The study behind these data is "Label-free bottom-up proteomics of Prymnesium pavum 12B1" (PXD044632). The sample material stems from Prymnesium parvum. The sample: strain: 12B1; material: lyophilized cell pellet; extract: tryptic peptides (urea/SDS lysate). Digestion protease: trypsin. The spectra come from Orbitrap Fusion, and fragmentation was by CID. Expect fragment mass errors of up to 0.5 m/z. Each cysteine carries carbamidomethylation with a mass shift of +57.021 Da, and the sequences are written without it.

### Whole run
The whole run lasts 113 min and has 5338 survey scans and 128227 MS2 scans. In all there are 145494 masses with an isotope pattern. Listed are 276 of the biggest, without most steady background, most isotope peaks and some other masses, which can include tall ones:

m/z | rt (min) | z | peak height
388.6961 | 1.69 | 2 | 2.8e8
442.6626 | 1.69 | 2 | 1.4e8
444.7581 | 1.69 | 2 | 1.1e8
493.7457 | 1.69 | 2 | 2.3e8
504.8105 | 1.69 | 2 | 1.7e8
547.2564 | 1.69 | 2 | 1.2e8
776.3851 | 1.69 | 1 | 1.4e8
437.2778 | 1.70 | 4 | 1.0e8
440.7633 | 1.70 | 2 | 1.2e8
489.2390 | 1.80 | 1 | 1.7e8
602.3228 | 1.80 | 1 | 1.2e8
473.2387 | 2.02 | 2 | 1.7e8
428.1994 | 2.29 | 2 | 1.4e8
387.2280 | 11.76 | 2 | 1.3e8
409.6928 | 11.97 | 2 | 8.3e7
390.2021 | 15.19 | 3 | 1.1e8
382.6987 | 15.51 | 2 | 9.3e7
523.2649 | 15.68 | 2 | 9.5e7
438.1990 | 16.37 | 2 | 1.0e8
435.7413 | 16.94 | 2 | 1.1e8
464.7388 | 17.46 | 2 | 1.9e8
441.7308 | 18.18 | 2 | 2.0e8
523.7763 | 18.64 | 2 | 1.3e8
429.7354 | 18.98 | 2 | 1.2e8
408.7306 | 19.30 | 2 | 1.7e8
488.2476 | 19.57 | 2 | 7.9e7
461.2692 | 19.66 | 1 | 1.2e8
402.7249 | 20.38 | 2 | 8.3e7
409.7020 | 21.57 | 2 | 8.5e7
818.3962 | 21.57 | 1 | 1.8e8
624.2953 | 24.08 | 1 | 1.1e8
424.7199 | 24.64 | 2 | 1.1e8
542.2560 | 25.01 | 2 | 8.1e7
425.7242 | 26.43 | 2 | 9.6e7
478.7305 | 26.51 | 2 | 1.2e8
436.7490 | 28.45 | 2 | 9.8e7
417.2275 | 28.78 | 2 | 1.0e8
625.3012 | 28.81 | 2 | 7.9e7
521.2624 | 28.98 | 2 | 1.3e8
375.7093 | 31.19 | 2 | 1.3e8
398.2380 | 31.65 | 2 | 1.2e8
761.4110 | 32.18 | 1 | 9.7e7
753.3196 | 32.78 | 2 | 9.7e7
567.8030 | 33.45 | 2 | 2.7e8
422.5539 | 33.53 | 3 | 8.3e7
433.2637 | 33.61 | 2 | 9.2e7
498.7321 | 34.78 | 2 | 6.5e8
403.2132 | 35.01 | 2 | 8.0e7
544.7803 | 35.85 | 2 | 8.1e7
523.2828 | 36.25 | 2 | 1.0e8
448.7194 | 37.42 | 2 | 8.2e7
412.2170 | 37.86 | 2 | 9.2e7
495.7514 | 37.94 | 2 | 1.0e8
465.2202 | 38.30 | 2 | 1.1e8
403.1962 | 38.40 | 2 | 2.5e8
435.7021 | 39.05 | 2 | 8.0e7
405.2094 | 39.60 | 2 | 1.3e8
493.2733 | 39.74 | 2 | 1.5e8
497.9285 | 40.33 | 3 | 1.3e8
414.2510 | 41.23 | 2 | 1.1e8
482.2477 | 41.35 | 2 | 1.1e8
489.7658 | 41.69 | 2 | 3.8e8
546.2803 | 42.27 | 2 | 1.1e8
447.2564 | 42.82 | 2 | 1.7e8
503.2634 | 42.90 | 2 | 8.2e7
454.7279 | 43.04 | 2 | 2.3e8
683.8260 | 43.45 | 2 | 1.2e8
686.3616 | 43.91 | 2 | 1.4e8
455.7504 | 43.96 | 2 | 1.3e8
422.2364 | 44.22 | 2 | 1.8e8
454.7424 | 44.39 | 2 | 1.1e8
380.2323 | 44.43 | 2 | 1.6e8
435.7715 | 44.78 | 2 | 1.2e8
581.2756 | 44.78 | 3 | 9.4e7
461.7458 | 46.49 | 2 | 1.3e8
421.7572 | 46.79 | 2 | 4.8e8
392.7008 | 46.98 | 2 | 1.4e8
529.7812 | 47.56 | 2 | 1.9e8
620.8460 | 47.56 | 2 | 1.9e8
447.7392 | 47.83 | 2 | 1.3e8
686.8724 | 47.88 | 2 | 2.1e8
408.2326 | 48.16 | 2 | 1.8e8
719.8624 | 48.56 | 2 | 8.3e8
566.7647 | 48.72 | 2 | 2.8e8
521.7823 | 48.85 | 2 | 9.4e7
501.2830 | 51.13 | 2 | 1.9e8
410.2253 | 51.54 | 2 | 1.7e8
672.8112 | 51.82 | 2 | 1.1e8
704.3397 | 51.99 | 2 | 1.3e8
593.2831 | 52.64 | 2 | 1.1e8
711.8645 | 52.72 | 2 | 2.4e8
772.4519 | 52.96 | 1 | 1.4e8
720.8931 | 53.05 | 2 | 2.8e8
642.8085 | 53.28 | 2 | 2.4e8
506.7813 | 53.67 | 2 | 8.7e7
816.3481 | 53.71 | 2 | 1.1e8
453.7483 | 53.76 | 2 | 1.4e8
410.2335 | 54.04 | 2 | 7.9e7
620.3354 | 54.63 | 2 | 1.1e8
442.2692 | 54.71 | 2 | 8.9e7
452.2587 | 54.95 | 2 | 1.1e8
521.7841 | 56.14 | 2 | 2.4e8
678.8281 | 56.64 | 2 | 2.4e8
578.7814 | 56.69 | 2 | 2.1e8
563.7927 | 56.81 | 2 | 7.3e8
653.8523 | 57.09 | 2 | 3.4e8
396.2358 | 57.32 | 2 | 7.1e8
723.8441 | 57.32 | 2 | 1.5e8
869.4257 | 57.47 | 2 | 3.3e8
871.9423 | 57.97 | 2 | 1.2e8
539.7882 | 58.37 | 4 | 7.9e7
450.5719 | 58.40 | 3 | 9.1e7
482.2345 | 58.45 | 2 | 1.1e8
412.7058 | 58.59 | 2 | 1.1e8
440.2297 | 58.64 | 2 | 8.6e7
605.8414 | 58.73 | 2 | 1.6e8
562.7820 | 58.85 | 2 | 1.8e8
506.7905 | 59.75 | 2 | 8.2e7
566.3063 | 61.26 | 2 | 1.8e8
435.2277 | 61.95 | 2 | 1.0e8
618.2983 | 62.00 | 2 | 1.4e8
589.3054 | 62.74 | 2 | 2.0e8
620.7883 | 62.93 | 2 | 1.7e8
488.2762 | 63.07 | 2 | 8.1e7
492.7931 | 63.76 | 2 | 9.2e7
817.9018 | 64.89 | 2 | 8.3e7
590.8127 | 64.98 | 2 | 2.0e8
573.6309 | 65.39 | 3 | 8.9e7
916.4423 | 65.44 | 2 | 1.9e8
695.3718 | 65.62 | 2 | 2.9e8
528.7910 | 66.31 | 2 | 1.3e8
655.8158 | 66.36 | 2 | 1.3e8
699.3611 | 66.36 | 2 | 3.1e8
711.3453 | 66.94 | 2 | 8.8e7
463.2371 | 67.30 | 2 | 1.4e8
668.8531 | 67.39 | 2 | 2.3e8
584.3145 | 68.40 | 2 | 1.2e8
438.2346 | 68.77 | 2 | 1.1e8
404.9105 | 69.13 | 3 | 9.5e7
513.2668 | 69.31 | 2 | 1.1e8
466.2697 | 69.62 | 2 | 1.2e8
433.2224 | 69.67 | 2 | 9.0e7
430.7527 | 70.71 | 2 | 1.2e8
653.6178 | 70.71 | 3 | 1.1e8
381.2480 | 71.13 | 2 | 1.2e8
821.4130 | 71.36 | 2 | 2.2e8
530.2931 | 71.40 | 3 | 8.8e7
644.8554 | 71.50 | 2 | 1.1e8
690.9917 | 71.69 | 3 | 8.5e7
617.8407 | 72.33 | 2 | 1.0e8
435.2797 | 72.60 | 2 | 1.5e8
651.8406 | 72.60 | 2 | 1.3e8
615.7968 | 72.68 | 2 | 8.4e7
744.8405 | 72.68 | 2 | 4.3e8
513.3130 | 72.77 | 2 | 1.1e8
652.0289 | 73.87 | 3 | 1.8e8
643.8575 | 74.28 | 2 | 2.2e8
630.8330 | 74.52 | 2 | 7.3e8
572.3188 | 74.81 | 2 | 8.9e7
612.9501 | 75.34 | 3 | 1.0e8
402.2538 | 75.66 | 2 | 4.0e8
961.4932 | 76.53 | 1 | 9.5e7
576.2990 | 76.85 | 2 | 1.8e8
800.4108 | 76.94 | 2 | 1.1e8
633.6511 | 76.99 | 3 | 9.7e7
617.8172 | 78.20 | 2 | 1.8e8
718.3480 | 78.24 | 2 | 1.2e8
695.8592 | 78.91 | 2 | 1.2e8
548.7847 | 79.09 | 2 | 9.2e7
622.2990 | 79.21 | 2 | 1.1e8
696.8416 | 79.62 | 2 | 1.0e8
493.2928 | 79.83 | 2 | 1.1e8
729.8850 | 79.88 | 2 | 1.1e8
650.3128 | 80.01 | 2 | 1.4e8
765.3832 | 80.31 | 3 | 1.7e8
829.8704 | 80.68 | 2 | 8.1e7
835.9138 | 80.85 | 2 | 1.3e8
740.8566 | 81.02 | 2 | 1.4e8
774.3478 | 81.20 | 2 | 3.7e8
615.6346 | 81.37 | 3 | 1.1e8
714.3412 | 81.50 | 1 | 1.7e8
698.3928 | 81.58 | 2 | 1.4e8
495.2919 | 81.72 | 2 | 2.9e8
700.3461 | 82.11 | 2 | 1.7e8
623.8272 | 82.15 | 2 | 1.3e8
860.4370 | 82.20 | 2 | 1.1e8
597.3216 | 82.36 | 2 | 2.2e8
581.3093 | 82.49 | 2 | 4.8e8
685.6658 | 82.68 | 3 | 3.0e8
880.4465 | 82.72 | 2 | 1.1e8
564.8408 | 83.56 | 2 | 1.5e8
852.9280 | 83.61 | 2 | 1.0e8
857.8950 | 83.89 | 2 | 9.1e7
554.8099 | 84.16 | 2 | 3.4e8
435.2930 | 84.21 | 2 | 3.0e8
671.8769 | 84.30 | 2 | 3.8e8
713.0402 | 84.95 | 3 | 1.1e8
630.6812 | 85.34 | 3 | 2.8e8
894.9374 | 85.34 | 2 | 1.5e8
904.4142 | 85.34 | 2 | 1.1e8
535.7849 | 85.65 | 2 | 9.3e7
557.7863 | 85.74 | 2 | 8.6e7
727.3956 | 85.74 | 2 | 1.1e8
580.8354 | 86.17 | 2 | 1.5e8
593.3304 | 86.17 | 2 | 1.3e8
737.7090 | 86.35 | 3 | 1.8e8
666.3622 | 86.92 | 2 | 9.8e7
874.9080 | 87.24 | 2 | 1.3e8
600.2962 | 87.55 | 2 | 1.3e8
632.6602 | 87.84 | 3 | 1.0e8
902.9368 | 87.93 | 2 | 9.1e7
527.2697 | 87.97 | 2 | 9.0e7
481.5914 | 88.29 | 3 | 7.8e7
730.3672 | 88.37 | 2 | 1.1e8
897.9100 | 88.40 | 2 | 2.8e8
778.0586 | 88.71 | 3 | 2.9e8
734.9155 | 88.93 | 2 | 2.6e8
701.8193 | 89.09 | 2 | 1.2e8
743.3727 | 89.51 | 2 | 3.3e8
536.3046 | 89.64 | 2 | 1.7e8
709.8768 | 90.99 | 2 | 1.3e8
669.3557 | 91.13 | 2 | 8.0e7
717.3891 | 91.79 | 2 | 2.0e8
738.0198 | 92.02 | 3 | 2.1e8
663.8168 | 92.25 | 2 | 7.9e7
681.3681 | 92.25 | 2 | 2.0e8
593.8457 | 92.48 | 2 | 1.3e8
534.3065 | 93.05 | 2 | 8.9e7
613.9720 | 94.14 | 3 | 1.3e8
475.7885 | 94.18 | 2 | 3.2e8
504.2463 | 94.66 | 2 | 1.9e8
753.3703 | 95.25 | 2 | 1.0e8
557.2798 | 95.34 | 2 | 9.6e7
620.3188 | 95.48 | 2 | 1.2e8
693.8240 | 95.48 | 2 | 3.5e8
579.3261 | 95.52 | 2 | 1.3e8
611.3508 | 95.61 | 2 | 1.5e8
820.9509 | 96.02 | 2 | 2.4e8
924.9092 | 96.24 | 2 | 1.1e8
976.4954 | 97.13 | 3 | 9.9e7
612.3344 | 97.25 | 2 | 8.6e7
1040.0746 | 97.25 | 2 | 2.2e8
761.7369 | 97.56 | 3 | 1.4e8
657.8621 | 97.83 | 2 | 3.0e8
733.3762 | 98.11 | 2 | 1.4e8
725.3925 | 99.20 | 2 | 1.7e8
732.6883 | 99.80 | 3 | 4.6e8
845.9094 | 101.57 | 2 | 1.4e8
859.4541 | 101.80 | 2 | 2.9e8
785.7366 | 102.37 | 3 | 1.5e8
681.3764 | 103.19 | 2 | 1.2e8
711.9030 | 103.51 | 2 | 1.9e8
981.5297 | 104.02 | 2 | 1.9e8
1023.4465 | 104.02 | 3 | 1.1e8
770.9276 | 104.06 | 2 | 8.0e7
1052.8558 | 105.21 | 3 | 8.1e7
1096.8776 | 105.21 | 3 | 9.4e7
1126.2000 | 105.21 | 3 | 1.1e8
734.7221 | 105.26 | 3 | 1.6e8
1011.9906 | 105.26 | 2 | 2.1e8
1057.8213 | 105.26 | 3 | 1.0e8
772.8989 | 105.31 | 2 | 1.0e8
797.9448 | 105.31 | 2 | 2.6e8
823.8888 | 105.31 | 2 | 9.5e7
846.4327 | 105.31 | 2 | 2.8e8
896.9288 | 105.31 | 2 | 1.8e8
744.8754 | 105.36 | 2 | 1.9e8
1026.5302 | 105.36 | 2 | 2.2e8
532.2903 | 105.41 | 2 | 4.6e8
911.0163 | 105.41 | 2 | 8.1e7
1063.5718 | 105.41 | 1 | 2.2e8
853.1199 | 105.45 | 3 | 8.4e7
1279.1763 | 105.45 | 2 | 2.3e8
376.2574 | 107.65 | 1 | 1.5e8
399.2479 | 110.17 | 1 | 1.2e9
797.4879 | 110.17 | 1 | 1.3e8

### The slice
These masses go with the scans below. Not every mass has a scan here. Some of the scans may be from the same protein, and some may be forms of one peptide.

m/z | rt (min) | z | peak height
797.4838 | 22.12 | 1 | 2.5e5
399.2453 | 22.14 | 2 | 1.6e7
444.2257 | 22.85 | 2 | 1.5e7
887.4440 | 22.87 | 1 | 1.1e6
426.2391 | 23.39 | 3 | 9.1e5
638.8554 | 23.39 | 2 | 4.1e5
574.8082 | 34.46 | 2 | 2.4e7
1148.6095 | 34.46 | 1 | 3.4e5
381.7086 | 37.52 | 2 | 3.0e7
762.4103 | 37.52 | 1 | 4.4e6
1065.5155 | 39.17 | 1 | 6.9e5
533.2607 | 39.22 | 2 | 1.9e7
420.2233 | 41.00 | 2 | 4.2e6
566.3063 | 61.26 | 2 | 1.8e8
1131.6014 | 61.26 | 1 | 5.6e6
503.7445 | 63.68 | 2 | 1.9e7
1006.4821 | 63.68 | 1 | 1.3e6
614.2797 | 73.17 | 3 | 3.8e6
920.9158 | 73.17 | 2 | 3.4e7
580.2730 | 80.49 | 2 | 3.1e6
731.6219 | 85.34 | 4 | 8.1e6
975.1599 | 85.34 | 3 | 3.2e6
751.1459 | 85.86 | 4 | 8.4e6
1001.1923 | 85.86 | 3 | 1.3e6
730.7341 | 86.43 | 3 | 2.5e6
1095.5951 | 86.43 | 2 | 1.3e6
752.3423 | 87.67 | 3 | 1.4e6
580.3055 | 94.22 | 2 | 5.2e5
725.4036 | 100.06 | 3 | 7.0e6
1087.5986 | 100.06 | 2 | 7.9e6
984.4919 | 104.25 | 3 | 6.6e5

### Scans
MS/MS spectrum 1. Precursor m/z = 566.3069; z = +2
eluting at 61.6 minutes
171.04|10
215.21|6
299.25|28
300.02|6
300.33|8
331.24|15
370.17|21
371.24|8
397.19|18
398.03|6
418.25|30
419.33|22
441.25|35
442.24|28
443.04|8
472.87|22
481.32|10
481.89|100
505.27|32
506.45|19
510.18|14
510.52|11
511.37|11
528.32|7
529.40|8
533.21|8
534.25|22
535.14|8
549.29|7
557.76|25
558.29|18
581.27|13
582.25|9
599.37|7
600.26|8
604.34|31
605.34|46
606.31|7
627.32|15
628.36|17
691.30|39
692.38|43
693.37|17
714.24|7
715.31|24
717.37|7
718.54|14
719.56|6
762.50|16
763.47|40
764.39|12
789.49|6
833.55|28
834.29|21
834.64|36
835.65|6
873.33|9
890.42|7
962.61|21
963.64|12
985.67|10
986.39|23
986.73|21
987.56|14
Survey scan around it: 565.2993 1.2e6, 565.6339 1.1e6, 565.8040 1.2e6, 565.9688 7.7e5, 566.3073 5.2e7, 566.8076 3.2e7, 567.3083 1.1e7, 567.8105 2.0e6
What it could be:
1) AVQAAWSSAIK, probability 0.99
Protein: Uncharacterized protein (AB1Y20_011558, A0AB34IJH0)
Fragment ions:
y(6) 691.30
b(5) 441.25
y(5) 505.27
y(4) 418.25
y(8) 833.55
b(3) 299.25
b(4) 370.17
y(7) 762.50
b(6) 627.32
y(3) 331.24
b(2) 171.04
y(9)++ 481.32
b(7) 714.24
a(6) 599.37

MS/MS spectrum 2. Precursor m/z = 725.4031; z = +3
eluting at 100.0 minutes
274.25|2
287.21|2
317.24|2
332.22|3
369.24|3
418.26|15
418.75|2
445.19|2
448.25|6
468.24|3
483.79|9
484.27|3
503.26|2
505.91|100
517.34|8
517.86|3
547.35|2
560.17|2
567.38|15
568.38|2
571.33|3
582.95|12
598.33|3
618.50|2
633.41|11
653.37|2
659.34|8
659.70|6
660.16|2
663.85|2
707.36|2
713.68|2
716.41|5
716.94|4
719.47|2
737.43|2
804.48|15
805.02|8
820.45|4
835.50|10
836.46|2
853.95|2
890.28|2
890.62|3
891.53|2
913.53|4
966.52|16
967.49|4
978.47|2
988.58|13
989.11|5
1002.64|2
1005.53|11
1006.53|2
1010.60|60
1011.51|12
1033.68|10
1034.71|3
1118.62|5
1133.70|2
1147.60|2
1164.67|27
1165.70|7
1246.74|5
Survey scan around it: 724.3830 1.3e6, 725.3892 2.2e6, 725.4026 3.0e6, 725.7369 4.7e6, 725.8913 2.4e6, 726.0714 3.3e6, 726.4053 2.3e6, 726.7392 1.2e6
What it could be:
1) VVPTAVPLANAMPPITQAEVR, probability 0.90
Protein: Uncharacterized protein (AB1Y20_011558, A0AB34IJH0)
Fragment ions:
y(9)++ 505.91
y(9) 1010.60
b(12) 1164.67
b(6) 567.38
y(15)++ 804.48
y(19)++ 988.58
y(9) 13C 1011.51
b(12)++ 582.95
b(11) 1033.68
b(11)++ 517.34
b(12) 13C 1165.70
y(8) 913.53
y(10)++ 571.33
a(4) 369.24
b(11) 13C 1034.71
b(5) 468.24
y(2) 274.25
b(6) 13C 568.38

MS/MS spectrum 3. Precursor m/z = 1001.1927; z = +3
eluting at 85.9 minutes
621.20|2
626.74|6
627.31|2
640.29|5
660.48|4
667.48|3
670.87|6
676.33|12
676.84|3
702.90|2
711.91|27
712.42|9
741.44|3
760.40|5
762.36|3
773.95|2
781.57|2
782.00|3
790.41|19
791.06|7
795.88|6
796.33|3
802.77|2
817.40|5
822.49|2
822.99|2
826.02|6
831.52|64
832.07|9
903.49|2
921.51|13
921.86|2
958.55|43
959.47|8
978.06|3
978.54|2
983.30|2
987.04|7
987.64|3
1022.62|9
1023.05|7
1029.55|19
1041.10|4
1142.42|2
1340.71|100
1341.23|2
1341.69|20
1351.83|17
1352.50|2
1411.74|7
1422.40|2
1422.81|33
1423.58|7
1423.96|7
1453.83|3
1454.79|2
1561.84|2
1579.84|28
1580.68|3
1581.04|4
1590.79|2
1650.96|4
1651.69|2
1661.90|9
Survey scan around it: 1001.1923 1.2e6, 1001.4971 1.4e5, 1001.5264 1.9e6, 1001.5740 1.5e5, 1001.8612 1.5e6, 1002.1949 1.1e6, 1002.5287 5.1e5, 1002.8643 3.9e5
What it could be:
1) IFLHHSSVPYAVAPAAPTLAPVTEEEVR, probability 0.90
Protein: Uncharacterized protein (AB1Y20_011558, A0AB34IJH0)
Fragment ions:
y(12) 1340.71
b(16)++ 831.52
y(8) 958.55
b(13) 1422.81
y(15) 1579.84
b(13)++ 711.91
y(15)++ 790.41
y(9) 1029.55
b(12) 1351.83
b(8) 921.51
b(12)++ 676.33
b(20)++ 1022.62
b(16) 1661.90
y(8) 13C 959.47
y(13) 1411.74
b(19)++ 987.04
y(12)++ 670.87
b(15)++ 795.88
y(16)++ 826.02
b(14)++ 760.40
y(20)++ 1041.10
y(16) 1650.96
y(6) 762.36
b(19)-H2O++ 978.06
y(15) 13C 1580.68
b(8)-H2O 903.49
b(15) 1590.79
b(7) 822.49

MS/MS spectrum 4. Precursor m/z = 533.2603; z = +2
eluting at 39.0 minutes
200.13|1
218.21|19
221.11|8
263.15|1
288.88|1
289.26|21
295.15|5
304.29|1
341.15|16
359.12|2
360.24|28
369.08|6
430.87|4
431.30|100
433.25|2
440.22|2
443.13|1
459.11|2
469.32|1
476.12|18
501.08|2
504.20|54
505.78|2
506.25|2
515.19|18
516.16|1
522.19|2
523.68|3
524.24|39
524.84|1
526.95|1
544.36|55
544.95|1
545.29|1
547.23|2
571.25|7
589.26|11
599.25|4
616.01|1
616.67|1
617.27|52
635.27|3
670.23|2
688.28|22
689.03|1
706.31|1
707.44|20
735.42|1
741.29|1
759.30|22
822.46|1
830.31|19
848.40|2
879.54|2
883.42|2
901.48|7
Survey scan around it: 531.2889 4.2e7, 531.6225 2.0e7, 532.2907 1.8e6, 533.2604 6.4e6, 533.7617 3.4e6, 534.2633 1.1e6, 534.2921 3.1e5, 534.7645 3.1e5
What it could be:
1) EGGDYIAAAAK, probability 0.99
Protein: Uncharacterized protein (AB1Y20_011558, A0AB34IJH0)
Fragment ions:
y(5) 431.30
y(6) 544.36
b(5)-H2O 504.20
b(6)-H2O 617.27
parent-H2O++ 524.24
y(4) 360.24
b(7)-H2O 688.28
b(8)-H2O 759.30
y(3) 289.26
y(7) 707.44
b(9)-H2O 830.31
y(2) 218.21
b(4)-H2O 341.15
b(10)-H2O 901.48
b(6) 635.27
b(9) 848.40
b(4) 359.12
y(9) 879.54
b(5) 522.19

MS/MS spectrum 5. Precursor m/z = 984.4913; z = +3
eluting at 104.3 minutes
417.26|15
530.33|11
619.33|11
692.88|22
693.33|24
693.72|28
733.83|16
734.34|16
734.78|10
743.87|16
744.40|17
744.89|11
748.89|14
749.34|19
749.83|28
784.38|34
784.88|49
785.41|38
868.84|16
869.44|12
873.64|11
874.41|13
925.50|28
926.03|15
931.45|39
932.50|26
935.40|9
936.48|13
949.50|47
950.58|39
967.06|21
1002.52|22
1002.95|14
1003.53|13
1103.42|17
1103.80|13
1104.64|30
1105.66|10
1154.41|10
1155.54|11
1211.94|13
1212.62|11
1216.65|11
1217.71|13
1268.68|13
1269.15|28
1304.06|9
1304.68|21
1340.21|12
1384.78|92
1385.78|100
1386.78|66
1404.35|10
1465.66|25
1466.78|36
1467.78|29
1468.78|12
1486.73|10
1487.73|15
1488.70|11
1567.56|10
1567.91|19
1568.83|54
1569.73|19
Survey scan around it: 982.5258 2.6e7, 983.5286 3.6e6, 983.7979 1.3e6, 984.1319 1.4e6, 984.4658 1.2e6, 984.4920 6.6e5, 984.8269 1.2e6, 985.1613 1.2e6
What it could be:
1) [Formyl]-IFLHHSSVPYTEGAPALTEEDVLAAQK, probability 0.35
Protein: Uncharacterized protein (AB1Y20_011558, A0AB34IJH0), if the peptide is right
Fragment ions:
y(13) 1384.78
b(8) 949.50
b(8)-H2O 931.45
b(14)++ 784.38
b(20)++ 1104.64
b(8)-H2O 13C 932.50
y(13)++ 693.33
y(9) 1002.52
b(14) 1567.91
b(13)++ 749.34
y(7) 744.40
y(10) 1103.42
b(16)++ 868.84
y(4) 417.26
b(22)++ 1211.94
y(8) 873.64
y(5) 530.33
y(11) 1216.65
b(24)++ 1304.06

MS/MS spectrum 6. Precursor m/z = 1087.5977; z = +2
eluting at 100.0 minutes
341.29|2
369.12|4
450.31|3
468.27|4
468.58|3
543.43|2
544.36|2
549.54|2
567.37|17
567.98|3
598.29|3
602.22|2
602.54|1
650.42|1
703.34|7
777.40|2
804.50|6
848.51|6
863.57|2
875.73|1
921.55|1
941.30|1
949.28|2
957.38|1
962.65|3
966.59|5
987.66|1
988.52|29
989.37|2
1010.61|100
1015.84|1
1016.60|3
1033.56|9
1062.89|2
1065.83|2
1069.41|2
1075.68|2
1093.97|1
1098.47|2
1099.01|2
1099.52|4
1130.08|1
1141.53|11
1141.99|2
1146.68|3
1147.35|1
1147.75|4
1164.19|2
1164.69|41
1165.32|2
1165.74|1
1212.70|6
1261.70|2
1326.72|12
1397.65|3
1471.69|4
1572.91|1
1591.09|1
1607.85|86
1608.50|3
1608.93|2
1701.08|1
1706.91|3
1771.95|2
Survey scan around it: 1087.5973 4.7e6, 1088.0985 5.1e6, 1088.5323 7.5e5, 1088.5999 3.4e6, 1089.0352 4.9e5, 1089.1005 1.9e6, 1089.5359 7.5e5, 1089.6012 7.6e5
Same neutral mass as scan 2, in a different charge state and at about the same time. Recurring here: that scan's b(5), b(6), b(11), b(12), y(9), y(15)++ and y(19)++.
What it could be:
1) VVPTAVPLANAMPPITQAEVR, probability 0.99
Protein: Uncharacterized protein (AB1Y20_011558, A0AB34IJH0)
Fragment ions:
y(9) 1010.61
y(15) 1607.85
b(12) 1164.69
y(19)++ 988.52
b(6) 567.37
y(12) 1326.72
y(10) 1141.53
b(11) 1033.56
y(6) 703.34
y(11) 1212.70
y(15)++ 804.50
b(9) 848.51
b(12)-NH3 1147.75
a(4) 369.12
b(5) 468.27
b(15) 1471.69
y(16) 1706.91
b(10) 962.65
b(5)-H2O 450.31
b(12)-H2O 1146.68
y(13) 1397.65
b(11)-NH3 1016.60
b(13) 1261.70
b(18) 1771.95
b(16) 1572.91

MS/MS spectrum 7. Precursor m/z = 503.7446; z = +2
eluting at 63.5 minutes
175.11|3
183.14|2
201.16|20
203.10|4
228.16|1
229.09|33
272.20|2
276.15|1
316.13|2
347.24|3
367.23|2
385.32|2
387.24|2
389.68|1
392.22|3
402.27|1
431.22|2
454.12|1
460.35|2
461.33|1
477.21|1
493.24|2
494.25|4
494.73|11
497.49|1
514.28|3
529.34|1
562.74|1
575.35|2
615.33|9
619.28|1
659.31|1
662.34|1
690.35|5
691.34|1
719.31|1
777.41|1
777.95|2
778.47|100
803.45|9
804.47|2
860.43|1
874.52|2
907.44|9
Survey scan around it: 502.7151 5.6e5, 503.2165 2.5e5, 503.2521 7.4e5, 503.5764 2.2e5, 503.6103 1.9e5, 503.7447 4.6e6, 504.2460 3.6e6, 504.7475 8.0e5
What it could be:
1) VEYTFGYK, probability 0.99
Protein: Uncharacterized protein (AB1Y20_011558, A0AB34IJH0)
Fragment ions:
y(6) 778.47
b(2) 229.09
a(2) 201.16
parent-H2O++ 494.73
y(7) 907.44
y(5) 615.33
b(3) 392.22
y(4) 514.28
y(3) 367.23

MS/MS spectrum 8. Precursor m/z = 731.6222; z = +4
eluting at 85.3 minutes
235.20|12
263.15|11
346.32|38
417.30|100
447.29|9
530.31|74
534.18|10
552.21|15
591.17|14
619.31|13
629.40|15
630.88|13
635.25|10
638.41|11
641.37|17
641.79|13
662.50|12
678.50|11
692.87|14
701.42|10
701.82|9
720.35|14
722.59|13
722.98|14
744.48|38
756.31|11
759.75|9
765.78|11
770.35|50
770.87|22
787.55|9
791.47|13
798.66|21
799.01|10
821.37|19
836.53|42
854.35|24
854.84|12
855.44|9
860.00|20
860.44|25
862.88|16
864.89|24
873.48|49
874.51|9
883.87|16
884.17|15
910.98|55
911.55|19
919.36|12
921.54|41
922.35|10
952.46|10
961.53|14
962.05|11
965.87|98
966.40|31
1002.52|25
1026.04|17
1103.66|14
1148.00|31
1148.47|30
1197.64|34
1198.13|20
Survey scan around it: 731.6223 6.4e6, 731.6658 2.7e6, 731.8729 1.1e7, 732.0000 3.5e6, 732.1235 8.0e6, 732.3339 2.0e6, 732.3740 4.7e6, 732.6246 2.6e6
What it could be:
1) IFLHHSSVPYTEGAPALTEEDVLAAQK, probability 0.99
Protein: Uncharacterized protein (AB1Y20_011558, A0AB34IJH0)
Fragment ions:
y(4) 417.30
y(5) 530.31
b(17)++ 910.98
b(14)++ 770.35
y(8) 873.48
b(23)+++ 836.53
b(8) 921.54
y(7) 744.48
y(3) or a(3) 346.32
b(22)++ 1197.64
b(21)++ 1148.00
y(9) 1002.52
y(16)++ 821.37
b(19)++ 1026.04
y(6) 629.40
y(13)++ 692.87
b(18)++ 961.53
y(10) 1103.66
b(8) 13C 922.35
y(8) 13C 874.51

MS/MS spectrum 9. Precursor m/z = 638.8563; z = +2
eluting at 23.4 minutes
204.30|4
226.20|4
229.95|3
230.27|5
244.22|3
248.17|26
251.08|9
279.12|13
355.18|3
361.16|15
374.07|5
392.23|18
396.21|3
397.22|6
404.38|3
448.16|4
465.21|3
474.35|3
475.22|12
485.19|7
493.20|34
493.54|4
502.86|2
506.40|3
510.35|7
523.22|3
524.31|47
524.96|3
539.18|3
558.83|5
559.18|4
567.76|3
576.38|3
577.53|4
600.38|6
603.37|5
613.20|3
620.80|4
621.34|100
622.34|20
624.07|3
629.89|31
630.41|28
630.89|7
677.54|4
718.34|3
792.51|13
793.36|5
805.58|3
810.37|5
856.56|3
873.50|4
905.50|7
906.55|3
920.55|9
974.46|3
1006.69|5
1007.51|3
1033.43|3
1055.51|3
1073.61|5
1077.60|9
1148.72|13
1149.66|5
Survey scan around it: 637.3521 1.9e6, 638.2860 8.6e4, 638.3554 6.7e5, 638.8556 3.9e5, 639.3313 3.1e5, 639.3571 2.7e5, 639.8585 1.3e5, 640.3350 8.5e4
What it could be:
1) KAATIDTTATVGK, probability 0.99
Protein: Uncharacterized protein (AB1Y20_011558, A0AB34IJH0)
Fragment ions:
parent-H2O++ 629.89
y(12) 1148.72
y(8) 792.51
y(5) 475.22
y(11) 1077.60
b(5) 485.19
y(9) 905.50
b(6) 600.38
b(11) 1073.61
y(12) 13C 1149.66
y(10) 1006.69
y(8) 13C 793.36
y(7) 677.54
b(9) 873.50
y(2) 204.30
b(11)-H2O 1055.51
b(4)-NH3 355.18
y(4) 404.38
b(10) 974.46
y(9) 13C 906.55
y(6) 576.38
y(10) 13C 1007.51
b(9)-NH3 856.56

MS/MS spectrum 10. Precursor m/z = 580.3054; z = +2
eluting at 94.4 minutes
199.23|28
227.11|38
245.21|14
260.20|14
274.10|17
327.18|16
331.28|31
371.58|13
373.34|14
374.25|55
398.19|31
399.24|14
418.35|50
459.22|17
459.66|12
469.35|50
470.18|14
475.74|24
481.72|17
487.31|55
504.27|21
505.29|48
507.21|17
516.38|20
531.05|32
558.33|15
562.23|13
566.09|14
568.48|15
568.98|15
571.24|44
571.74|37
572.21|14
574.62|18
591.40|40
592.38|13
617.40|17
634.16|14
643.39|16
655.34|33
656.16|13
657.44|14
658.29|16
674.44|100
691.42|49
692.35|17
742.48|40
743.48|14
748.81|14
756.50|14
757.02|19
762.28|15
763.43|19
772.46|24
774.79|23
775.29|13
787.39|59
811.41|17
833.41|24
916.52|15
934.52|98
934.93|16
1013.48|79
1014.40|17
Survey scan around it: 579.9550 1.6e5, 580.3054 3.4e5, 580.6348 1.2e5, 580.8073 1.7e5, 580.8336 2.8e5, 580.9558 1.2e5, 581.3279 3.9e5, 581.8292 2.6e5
Against scan 1, the neutral mass is about 28.00 Da heavier. Shared peaks include scan 1's y(3), y(4), y(5), y(6) and y(8). Moved by the same mass: scan 1's b(2) to 199.23, b(3) to 327.18, b(4) to 398.19, b(5) to 469.35, b(6) to 655.34.
What it could be:
1) [Formyl]-AVQAAWSSAIK, probability 0.85
Protein: Uncharacterized protein (AB1Y20_011558, A0AB34IJH0)
Fragment ions:
b(10) 1013.48
b(5) 469.35
y(4) 418.35
y(6) 691.42
y(5) 505.29
parent-H2O++ 571.24
b(7) 742.48
b(6) 655.34
y(10)++ 531.05
b(4) 398.19
y(3) 331.28
b(2) 199.23
y(8) 833.41
b(8)-H2O 811.41
y(6) 13C 692.35
b(10) 13C 1014.40
b(3) 327.18
y(2) 260.20
b(5) 13C 470.18
b(7) 13C 743.48
b(6) 13C 656.16

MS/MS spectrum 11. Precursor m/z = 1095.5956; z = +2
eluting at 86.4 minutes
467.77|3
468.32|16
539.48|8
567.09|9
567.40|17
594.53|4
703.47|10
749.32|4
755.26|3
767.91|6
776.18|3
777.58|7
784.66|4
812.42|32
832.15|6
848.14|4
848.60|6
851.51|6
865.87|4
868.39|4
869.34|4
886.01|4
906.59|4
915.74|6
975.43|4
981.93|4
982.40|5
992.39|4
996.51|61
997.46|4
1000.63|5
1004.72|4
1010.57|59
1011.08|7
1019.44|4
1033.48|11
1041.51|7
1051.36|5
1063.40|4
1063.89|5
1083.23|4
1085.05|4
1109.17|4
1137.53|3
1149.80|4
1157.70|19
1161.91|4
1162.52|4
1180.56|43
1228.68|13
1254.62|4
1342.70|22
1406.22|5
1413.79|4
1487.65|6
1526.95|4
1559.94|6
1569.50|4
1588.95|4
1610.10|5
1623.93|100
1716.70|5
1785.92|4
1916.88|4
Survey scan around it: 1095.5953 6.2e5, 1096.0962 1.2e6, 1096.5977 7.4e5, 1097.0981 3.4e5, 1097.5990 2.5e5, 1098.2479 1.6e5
Compared with scan 2, this peptide measures about 15.99 Da heavier. Recurring here: scan 2's b(5), b(6), b(11) and y(9). Shifted by that mass, divided by the ion's charge: that scan's b(12) to 1180.56, y(15)++ to 812.42, y(19)++ to 996.51.
What it could be:
1) VVPTAVPLANAM[Oxidation]PPITQAEVR, probability 0.99
Protein: Uncharacterized protein (AB1Y20_011558, A0AB34IJH0)
Fragment ions:
y(15) 1623.93
y(19)++ 996.51
y(9) 1010.57
b(12) 1180.56
y(15)++ 812.42
y(12) 1342.70
y(10) 1157.70
b(6) 567.40
b(5) 468.32
y(11) 1228.68
b(11) 1033.48
y(6) 703.47
a(6) 539.48
b(8) 777.58
b(9) 848.60
y(14) 1526.95
y(13) 1413.79
b(16) 1588.95

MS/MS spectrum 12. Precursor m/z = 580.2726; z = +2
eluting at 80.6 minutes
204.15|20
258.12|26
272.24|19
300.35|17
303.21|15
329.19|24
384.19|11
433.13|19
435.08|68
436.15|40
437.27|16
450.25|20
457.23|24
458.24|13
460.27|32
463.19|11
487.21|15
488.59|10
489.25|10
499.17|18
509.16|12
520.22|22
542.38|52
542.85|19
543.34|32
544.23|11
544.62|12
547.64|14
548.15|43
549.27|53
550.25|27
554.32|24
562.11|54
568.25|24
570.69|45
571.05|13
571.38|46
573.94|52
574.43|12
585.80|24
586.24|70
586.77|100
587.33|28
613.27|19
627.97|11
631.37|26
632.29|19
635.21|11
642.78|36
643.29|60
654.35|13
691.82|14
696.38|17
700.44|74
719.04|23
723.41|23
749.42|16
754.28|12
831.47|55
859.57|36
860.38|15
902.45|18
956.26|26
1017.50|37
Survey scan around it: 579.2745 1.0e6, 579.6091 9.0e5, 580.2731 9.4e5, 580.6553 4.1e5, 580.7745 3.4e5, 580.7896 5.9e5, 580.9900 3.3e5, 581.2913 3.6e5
What it could be:
1) AADAMSYFVGK, probability 0.99
Protein: Uncharacterized protein (AB1Y20_011558, A0AB34IJH0)
Fragment ions:
y(6) 700.44
y(7) 831.47
parent-H2O++ 571.38
y(9) 1017.50
b(5) 460.27
b(3) 258.12
b(4) 329.19
y(4) 450.25
y(2) 204.15
y(5) 613.27
y(8) 902.45
y(3) 303.21

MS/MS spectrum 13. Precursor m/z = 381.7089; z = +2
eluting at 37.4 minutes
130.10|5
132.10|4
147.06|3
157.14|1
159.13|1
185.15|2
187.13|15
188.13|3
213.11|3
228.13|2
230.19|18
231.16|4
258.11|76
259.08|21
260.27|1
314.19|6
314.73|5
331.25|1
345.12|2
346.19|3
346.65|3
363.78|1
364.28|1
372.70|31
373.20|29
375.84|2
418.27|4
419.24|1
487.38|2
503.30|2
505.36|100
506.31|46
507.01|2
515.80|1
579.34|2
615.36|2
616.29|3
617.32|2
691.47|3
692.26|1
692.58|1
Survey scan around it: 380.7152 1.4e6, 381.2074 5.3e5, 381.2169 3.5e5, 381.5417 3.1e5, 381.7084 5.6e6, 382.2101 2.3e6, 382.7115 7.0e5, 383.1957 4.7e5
Relative to scan 1, the neutral mass is about 369.20 Da lighter. Recurring here: that scan's y(3), y(4), y(5) and y(6). Shifted by that mass: that scan's b(6) to 258.11 (b(2) here), b(7) to 345.12 (b(3) here).
What it could be:
1) AWSSAIK, probability 0.99
Protein: Uncharacterized protein (AB1Y20_011558, A0AB34IJH0)
Fragment ions:
y(5) 505.36
b(2) 258.11
y(5) 13C 506.31
parent-H2O++ 372.70
a(2) 230.19
y(3)-NH3 314.19
y(1)-NH3 130.10
y(4) 418.27
y(6)++ 346.19
b(6) 616.29
y(1) 147.06
y(6) 691.47
b(3) 345.12
y(5)-H2O 487.38
b(6) 13C 617.32
y(4) 13C 419.24
y(3) 331.25
W immonium 159.13

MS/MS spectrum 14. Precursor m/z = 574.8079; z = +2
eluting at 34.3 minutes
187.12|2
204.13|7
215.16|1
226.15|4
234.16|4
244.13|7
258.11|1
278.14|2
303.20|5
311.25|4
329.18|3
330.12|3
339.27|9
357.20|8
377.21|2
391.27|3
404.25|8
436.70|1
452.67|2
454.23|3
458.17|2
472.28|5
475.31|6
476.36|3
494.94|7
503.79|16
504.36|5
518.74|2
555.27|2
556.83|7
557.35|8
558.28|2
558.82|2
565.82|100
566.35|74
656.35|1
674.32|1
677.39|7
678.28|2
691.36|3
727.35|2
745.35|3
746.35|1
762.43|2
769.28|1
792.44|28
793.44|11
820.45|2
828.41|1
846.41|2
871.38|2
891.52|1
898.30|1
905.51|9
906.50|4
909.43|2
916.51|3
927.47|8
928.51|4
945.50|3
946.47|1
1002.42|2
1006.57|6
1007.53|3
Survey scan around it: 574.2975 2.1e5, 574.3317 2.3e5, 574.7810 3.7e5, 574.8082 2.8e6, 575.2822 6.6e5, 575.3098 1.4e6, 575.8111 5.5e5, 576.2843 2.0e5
Against scan 9, the neutral mass is about 128.10 Da lighter. The peaks in common include that scan's y(2), y(4), y(5), y(7), y(8), y(9) and y(10). Shifted by that mass: that scan's b(5) to 357.20 (b(4) here), b(6) to 472.28 (b(5) here), b(9) to 745.35 (b(8) here), b(10) to 846.41 (b(9) here), b(11) to 945.50 (b(10) here).
What it could be:
1) AATIDTTATVGK, probability 0.99
Protein: Uncharacterized protein (AB1Y20_011558, A0AB34IJH0)
Fragment ions:
parent-H2O++ 565.82
y(8) 792.44
y(10)++ 503.79
y(8) 13C 793.44
b(4)-H2O or y(7)++ 339.27
y(9) 905.51
y(4) 404.25
b(10)-H2O 927.47
b(4) 357.20
y(2) 204.13
y(7) 677.39
b(3) 244.13
y(5) 475.31
y(10) 1006.57
y(3) 303.20
b(5) 472.28
b(10)-H2O 13C 928.51
y(9) 13C 906.50
b(3)-H2O 226.15
b(10) 945.50
b(8) 745.35
y(10) 13C 1007.53
a(4) 329.18
b(5)-H2O 454.23
b(11) 1002.42
b(6)-H2O 555.27
y(7) 13C 678.28
b(9) 846.41
b(7) 674.32
b(8) 13C 746.35
b(10) 13C 946.47

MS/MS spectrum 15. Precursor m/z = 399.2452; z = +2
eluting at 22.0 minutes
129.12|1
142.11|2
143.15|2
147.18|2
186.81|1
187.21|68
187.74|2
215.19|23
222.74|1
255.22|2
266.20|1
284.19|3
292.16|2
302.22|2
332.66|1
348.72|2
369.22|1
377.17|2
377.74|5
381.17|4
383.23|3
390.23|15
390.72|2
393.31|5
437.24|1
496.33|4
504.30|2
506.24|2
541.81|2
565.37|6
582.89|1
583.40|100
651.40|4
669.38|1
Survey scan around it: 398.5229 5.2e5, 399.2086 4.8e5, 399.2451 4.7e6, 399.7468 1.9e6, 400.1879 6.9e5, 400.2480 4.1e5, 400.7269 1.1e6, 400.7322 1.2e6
What it could be:
1) TISLVHK, probability 0.99
Protein: Uncharacterized protein (AB1Y20_011558, A0AB34IJH0)
Fragment ions:
y(5) 583.40
a(2) 187.21
b(2) 215.19
parent-H2O++ 390.23
y(5)-H2O 565.37
b(6) 651.40
y(3) 383.23
y(1) 147.18
b(3) 302.22

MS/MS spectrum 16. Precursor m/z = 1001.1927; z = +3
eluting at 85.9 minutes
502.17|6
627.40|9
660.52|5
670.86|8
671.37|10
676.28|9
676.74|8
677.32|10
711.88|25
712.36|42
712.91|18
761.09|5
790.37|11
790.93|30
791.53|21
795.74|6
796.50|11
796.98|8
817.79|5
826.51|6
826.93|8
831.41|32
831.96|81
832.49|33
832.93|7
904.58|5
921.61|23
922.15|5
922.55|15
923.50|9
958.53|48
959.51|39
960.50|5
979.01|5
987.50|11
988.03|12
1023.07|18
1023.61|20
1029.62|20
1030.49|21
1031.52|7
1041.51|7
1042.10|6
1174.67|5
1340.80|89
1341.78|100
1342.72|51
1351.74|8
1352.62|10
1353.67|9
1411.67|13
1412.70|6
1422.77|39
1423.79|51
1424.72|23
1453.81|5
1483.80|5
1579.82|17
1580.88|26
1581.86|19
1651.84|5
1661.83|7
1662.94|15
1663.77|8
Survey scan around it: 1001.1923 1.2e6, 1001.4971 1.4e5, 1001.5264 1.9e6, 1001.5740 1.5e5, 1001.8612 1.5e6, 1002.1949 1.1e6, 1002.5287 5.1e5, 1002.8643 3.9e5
The same precursor as scan 3 and at about the same time. Shared peaks include that scan's b(19)++, y(8), y(9), y(12), y(12)++, y(13), y(15) and y(15)++.
What it could be:
1) IFLHHSSVPYAVAPAAPTLAPVTEEEVR, probability 0.90
Protein: Uncharacterized protein (AB1Y20_011558, A0AB34IJH0)
Fragment ions:
y(12) 1340.80
y(8) 958.53
b(13)++ 712.36
b(13) 1422.77
b(16)++ or y(24)+++ 831.41
b(8) or b(18)-H2O++ 921.61
y(9) 1029.62
y(15) 1579.82
y(13) 1411.67
b(19)++ 987.50
y(15)++ 790.37
b(12)++ or b(20)-H2O+++ 676.28
y(12)++ 670.86
b(12) 1351.74
b(16) 1661.83
y(13) 13C 1412.70

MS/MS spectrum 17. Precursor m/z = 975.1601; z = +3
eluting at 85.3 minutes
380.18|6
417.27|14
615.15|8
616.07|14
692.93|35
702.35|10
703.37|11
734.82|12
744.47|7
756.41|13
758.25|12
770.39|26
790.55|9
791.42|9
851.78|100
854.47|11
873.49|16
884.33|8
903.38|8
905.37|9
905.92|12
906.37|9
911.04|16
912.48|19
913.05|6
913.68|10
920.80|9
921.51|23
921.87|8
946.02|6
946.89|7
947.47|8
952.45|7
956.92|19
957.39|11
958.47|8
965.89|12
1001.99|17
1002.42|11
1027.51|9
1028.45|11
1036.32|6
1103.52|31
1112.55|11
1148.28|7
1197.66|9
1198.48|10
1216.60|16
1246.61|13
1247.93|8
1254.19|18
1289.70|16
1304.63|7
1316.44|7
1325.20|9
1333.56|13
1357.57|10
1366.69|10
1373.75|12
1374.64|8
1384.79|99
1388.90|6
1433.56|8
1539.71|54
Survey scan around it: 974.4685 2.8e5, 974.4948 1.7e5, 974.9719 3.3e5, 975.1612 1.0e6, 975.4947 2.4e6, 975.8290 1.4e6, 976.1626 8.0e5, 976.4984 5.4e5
Same neutral mass as scan 8, in a different charge state and at about the same time. Recurring here: that scan's b(17)++, b(21)++, b(22)++, y(4), y(7), y(8), y(10) and y(13)++.
What it could be:
1) IFLHHSSVPYTEGAPALTEEDVLAAQK, probability 0.99
Protein: Uncharacterized protein (AB1Y20_011558, A0AB34IJH0)
Fragment ions:
y(13) 1384.79
b(14) 1539.71
y(13)++ 692.93
y(10) 1103.52
b(14)++ 770.39
b(8) 921.51
b(23)++ 1254.19
y(19)++ 1001.99
y(11) 1216.60
b(24)++ 1289.70
y(8) 873.49
b(17)++ 911.04
y(4) 417.27
b(13)++ 734.82
b(16)++ 854.47
y(13)-H2O 1366.69
b(25)++ 1325.20
b(22)++ 1197.66
b(21)++ 1148.28
b(18)-H2O++ 952.45
y(7) 744.47

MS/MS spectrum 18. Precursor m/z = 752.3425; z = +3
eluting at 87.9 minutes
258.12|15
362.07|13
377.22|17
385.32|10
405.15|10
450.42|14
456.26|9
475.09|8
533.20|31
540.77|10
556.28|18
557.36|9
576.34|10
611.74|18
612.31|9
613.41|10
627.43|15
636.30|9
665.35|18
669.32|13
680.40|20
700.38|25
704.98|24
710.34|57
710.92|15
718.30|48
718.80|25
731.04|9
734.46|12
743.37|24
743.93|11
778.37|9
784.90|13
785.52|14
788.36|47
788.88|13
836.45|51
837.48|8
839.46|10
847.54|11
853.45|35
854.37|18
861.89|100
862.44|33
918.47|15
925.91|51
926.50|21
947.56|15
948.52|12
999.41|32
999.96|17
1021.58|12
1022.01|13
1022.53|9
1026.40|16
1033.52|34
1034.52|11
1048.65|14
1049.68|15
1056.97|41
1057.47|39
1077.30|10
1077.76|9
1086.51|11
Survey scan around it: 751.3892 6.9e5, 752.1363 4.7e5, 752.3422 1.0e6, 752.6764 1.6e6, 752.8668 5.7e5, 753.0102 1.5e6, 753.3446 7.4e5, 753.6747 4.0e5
Relative to scan 12, this peptide measures about 1095.48 Da heavier. Recurring here: that scan's b(3), y(4), y(5) and y(6).
What it could be:
1) AADFQFRPM[Oxidation]AADAM[Oxidation]SYFVGK, probability 0.99
Protein: Uncharacterized protein (AB1Y20_011558, A0AB34IJH0)
Fragment ions:
y(15)++ 861.89
y(13)++ 710.34
b(7) 836.45
y(16)++ 925.91
y(14)++ 788.36
y(18)++ 1056.97
y(9) 1033.52
y(17)++ 999.41
b(5) 533.20
y(6) 700.38
b(13)++ 704.98
b(6) 680.40
a(4) 377.22
b(18)++ 1026.40
b(3) 258.12
y(8) 918.47
y(4) 450.42
b(12)++ 669.32
y(9) 13C 1034.52
y(7) 847.54
b(4) 405.15
b(9)++ 540.77
b(10)++ 576.34
y(5) 613.41
b(14)++ 778.37
b(7) 13C 837.48

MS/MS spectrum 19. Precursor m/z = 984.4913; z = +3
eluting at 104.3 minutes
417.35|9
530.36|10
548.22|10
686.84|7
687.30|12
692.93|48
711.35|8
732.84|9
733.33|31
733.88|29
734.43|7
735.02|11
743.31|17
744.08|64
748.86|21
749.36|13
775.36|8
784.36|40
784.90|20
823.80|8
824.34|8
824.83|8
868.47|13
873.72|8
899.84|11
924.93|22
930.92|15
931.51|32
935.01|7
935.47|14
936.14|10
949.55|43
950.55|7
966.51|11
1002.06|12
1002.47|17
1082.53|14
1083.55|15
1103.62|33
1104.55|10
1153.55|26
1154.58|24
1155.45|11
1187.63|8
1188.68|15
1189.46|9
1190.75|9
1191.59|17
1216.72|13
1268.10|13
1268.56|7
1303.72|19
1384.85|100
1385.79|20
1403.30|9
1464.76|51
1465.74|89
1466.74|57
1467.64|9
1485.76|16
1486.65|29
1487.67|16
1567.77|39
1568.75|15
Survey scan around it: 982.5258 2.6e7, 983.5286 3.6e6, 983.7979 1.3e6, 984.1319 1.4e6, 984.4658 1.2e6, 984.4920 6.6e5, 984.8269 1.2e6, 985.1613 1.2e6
What it could be:
1) [Formyl]-IFLHHSSVPYTEGAPALTEEDVLAAQK, probability 0.35
Protein: Uncharacterized protein (AB1Y20_011558, A0AB34IJH0), if the peptide is right
Fragment ions:
y(13) 1384.85
y(13)++ 692.93
b(8) 949.55
b(14)++ 784.36
b(14) 1567.77
y(10) 1103.62
b(8)-H2O 931.51
b(17)++ 924.93
b(13)++ 748.86
y(13) 13C 1385.79
b(24)++ 1303.72
y(9) 1002.47
b(10)-H2O 1191.59
b(14) 13C 1568.75
y(11) 1216.72
b(16)++ 868.47
b(23)++ 1268.10
y(19)++ 1002.06
b(18)-H2O++ 966.51
y(5) 530.36
b(26)+++ 936.14
y(4) 417.35
b(26)++ 1403.30
b(21)+++ or b(14)-H2O++ 775.36
b(15)-H2O++ 823.80
y(8) 873.72
b(8) 13C 950.55

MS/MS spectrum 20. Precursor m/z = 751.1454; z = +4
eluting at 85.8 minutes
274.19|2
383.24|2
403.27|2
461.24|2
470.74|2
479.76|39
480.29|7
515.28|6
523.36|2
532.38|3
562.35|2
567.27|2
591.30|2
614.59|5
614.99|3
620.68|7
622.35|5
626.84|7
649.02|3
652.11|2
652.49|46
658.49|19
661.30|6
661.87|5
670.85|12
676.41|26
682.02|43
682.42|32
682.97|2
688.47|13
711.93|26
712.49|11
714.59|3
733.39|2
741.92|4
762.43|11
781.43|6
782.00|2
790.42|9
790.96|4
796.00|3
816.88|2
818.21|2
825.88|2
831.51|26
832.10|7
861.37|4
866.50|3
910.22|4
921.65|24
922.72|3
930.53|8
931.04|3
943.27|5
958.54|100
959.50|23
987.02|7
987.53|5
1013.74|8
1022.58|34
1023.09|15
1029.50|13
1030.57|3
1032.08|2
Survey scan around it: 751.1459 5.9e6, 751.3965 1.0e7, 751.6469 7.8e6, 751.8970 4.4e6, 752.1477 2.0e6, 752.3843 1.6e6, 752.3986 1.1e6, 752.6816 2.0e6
The same neutral mass as scan 3, in a different charge state and at about the same time. Shared peaks include scan 3's b(13)++, b(15)++, b(20)++, y(6), y(8), y(9), y(12)++ and y(15)++.
What it could be:
1) IFLHHSSVPYAVAPAAPTLAPVTEEEVR, probability 0.99
Protein: Uncharacterized protein (AB1Y20_011558, A0AB34IJH0)
Fragment ions:
y(8) 958.54
b(20)+++ 682.02
y(8)++ 479.76
b(20)++ 1022.58
b(16)++ or y(24)+++ 831.51
b(13)++ 711.93
b(12)++ or b(20)-H2O+++ 676.41
b(8) or b(18)-H2O++ 921.65
y(8) 13C 959.50
b(19)+++ 658.49
y(9) 1029.50
y(12)++ 670.85
y(6) 762.43
y(15)++ 790.42
b(18)++ 930.53
y(5) 661.30
y(14)++ 741.92
y(9) 13C 1030.57
b(15)++ 796.00
y(4) 532.38
y(2) 274.19
y(3) 403.27

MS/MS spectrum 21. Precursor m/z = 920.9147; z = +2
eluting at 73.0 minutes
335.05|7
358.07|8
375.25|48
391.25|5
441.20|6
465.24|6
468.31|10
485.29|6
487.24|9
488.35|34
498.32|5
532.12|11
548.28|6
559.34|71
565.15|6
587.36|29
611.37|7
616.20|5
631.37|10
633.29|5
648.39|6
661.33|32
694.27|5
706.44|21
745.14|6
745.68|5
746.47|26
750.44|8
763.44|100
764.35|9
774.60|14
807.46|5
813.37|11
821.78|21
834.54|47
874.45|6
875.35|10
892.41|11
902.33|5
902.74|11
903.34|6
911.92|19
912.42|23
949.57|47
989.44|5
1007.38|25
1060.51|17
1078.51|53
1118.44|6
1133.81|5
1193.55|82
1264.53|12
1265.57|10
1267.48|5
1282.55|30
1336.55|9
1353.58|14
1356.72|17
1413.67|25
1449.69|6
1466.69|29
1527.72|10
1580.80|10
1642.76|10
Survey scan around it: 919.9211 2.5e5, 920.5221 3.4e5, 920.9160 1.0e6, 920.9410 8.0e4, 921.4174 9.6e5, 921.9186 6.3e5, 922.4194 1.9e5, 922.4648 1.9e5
What it could be:
1) VVDNGYDEDAGFAINGGK, probability 0.99
Protein: Uncharacterized protein (AB1Y20_011558, A0AB34IJH0)
Fragment ions:
y(8) 763.44
y(12) 1193.55
y(6) 559.34
y(11) or b(10) 1078.51
y(4) 375.25
y(10) 949.57
y(9) 834.54
y(5) 488.35
b(12) 1282.55
b(14) 1466.69
y(8)-NH3 or b(7)-NH3 746.47
y(14) 1413.67
b(9) 1007.38
y(7) 706.44
y(16)++ 821.78
parent-H2O++ 911.92
b(10)-H2O or y(11)-H2O 1060.51
y(13) 1356.72
b(13) 1353.58
b(12)-H2O 1264.53
b(8) 892.41
b(8)-NH3 875.35
y(16) 1642.76
b(5)-NH3 468.31
y(15) 1527.72
b(6)-NH3 631.37
b(15) 1580.80
y(8) 13C 764.35
b(13)-NH3 1336.55
b(5) 485.29
b(6) 648.39
b(14)-NH3 1449.69
b(8)-H2O 874.45
b(11)-NH3 1118.44
b(9)-H2O 989.44

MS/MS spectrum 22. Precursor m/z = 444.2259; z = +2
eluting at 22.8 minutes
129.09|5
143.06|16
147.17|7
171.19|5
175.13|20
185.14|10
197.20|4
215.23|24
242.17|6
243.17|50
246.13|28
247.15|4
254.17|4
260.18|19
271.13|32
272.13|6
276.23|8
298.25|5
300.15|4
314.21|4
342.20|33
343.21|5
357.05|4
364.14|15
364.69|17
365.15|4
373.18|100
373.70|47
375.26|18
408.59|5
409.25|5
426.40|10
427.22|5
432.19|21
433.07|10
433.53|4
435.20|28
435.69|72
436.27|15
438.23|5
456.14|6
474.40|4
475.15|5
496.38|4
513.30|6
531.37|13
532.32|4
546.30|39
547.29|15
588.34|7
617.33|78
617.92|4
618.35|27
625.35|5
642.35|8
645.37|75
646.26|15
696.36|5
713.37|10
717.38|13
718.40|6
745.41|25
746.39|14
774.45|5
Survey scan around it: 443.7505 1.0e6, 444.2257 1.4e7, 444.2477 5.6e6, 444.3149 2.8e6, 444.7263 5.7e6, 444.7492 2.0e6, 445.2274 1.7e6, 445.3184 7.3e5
What it could be:
1) AAQANWAR, probability 0.99
Protein: Uncharacterized protein (AB1Y20_011558, A0AB34IJH0)
Fragment ions:
y(6)++ 373.18
y(5) 617.33
parent-H2O++ 435.69
a(3) 243.17
y(4) 546.30
b(4) 342.20
b(3) 271.13
y(2) 246.13
y(6) 745.41
y(3) 432.19
y(1) 175.13
b(2) 143.06
y(4) 13C 547.29
y(6) 13C 746.39
b(7) 713.37
b(6) 642.35
b(5) 456.14
b(6)-NH3 625.35
b(7)-NH3 696.36
b(5)-H2O 438.23
a(4) 314.21
b(3)-NH3 254.17

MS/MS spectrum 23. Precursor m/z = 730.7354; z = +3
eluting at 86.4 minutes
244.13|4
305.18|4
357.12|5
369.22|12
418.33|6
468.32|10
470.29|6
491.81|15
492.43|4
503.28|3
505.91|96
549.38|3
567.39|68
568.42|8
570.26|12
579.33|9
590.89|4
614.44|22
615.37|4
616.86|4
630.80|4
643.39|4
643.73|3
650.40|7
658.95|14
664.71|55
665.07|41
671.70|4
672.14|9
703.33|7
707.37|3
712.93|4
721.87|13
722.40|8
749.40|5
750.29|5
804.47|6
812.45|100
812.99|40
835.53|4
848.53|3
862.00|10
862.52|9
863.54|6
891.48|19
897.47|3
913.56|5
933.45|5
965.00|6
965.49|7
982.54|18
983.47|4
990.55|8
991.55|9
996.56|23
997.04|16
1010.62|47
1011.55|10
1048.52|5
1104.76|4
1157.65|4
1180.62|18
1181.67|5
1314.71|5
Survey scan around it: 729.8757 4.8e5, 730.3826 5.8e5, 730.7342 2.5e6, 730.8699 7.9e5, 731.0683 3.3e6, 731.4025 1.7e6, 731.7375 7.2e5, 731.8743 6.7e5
Same neutral mass as scan 11, in a different charge state and at about the same time. The peaks in common include that scan's b(6), b(9), b(12), y(6), y(9), y(10), y(15)++ and y(19)++.
What it could be:
1) VVPTAVPLANAM[Oxidation]PPITQAEVR, probability 0.99
Protein: Uncharacterized protein (AB1Y20_011558, A0AB34IJH0)
Fragment ions:
y(15)++ 812.45
y(9)++ 505.91
b(6) 567.39
y(9) 1010.62
y(19)++ 996.56
b(12) 1180.62
y(10)-H2O++ 570.26
a(4) 369.22
b(5) 468.32
y(16)++ 862.00
y(9) 13C 1011.55
y(12)++ 672.14
y(10)++ 579.33
b(6) 13C 568.42
y(6) 703.33
y(8) 913.56
b(12) 13C 1181.67
b(12)++ 590.89
y(10) 1157.65
b(6)-H2O 549.38
y(17)++ 897.47
y(13)++ 707.37
b(9) 848.53

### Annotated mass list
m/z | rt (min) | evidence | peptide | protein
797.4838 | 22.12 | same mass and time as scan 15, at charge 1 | TISLVHK | Uncharacterized protein (A0AB34IJH0)
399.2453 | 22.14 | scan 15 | TISLVHK | Uncharacterized protein (A0AB34IJH0)
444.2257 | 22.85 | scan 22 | AAQANWAR | Uncharacterized protein (A0AB34IJH0)
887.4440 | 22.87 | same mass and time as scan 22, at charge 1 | AAQANWAR | Uncharacterized protein (A0AB34IJH0)
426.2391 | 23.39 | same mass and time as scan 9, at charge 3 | KAATIDTTATVGK | Uncharacterized protein (A0AB34IJH0)
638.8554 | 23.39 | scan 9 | KAATIDTTATVGK | Uncharacterized protein (A0AB34IJH0)
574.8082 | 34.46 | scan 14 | AATIDTTATVGK | Uncharacterized protein (A0AB34IJH0)
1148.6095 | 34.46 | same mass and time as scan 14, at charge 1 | AATIDTTATVGK | Uncharacterized protein (A0AB34IJH0)
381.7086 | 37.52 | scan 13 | AWSSAIK | Uncharacterized protein (A0AB34IJH0)
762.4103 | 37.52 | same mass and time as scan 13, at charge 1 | AWSSAIK | Uncharacterized protein (A0AB34IJH0)
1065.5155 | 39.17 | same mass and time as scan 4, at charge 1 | EGGDYIAAAAK | Uncharacterized protein (A0AB34IJH0)
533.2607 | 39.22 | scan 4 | EGGDYIAAAAK | Uncharacterized protein (A0AB34IJH0)
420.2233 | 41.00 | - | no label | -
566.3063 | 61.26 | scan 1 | AVQAAWSSAIK | Uncharacterized protein (A0AB34IJH0)
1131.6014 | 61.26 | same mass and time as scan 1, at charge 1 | AVQAAWSSAIK | Uncharacterized protein (A0AB34IJH0)
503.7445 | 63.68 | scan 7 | VEYTFGYK | Uncharacterized protein (A0AB34IJH0)
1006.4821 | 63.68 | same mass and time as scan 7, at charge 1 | VEYTFGYK | Uncharacterized protein (A0AB34IJH0)
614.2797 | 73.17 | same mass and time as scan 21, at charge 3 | VVDNGYDEDAGFAINGGK | Uncharacterized protein (A0AB34IJH0)
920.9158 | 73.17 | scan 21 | VVDNGYDEDAGFAINGGK | Uncharacterized protein (A0AB34IJH0)
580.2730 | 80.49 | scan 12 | AADAMSYFVGK | Uncharacterized protein (A0AB34IJH0)
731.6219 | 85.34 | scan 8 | IFLHHSSVPYTEGAPALTEEDVLAAQK | Uncharacterized protein (A0AB34IJH0)
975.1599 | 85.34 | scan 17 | IFLHHSSVPYTEGAPALTEEDVLAAQK | Uncharacterized protein (A0AB34IJH0)
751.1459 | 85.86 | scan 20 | IFLHHSSVPYAVAPAAPTLAPVTEEEVR | Uncharacterized protein (A0AB34IJH0)
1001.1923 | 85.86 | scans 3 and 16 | IFLHHSSVPYAVAPAAPTLAPVTEEEVR | Uncharacterized protein (A0AB34IJH0)
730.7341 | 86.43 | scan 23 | VVPTAVPLANAM[Oxidation]PPITQAEVR | Uncharacterized protein (A0AB34IJH0)
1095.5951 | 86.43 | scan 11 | VVPTAVPLANAM[Oxidation]PPITQAEVR | Uncharacterized protein (A0AB34IJH0)
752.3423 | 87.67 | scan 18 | AADFQFRPM[Oxidation]AADAM[Oxidation]SYFVGK | Uncharacterized protein (A0AB34IJH0)
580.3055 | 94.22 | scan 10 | [Formyl]-AVQAAWSSAIK | Uncharacterized protein (A0AB34IJH0)
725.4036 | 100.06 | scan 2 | VVPTAVPLANAMPPITQAEVR | Uncharacterized protein (A0AB34IJH0)
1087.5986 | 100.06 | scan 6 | VVPTAVPLANAMPPITQAEVR | Uncharacterized protein (A0AB34IJH0)
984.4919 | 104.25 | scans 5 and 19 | [Formyl]-IFLHHSSVPYTEGAPALTEEDVLAAQK (only a guess) | Uncharacterized protein (A0AB34IJH0), if the peptide is right

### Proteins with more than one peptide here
- Scans 1, 2, 3, 4, 6, 7, 8, 9, 10, 11, 12, 13, 14, 15, 16, 17, 18, 20, 21, 22 and 23: 14 peptides of Uncharacterized protein (AB1Y20_011558, A0AB34IJH0). These scans cover residues 38-79, 120-139, 196-203, 212-252, 375-413, 421-431 and 472-489 of its 720 residues. Scans 5 and 19 may belong here too.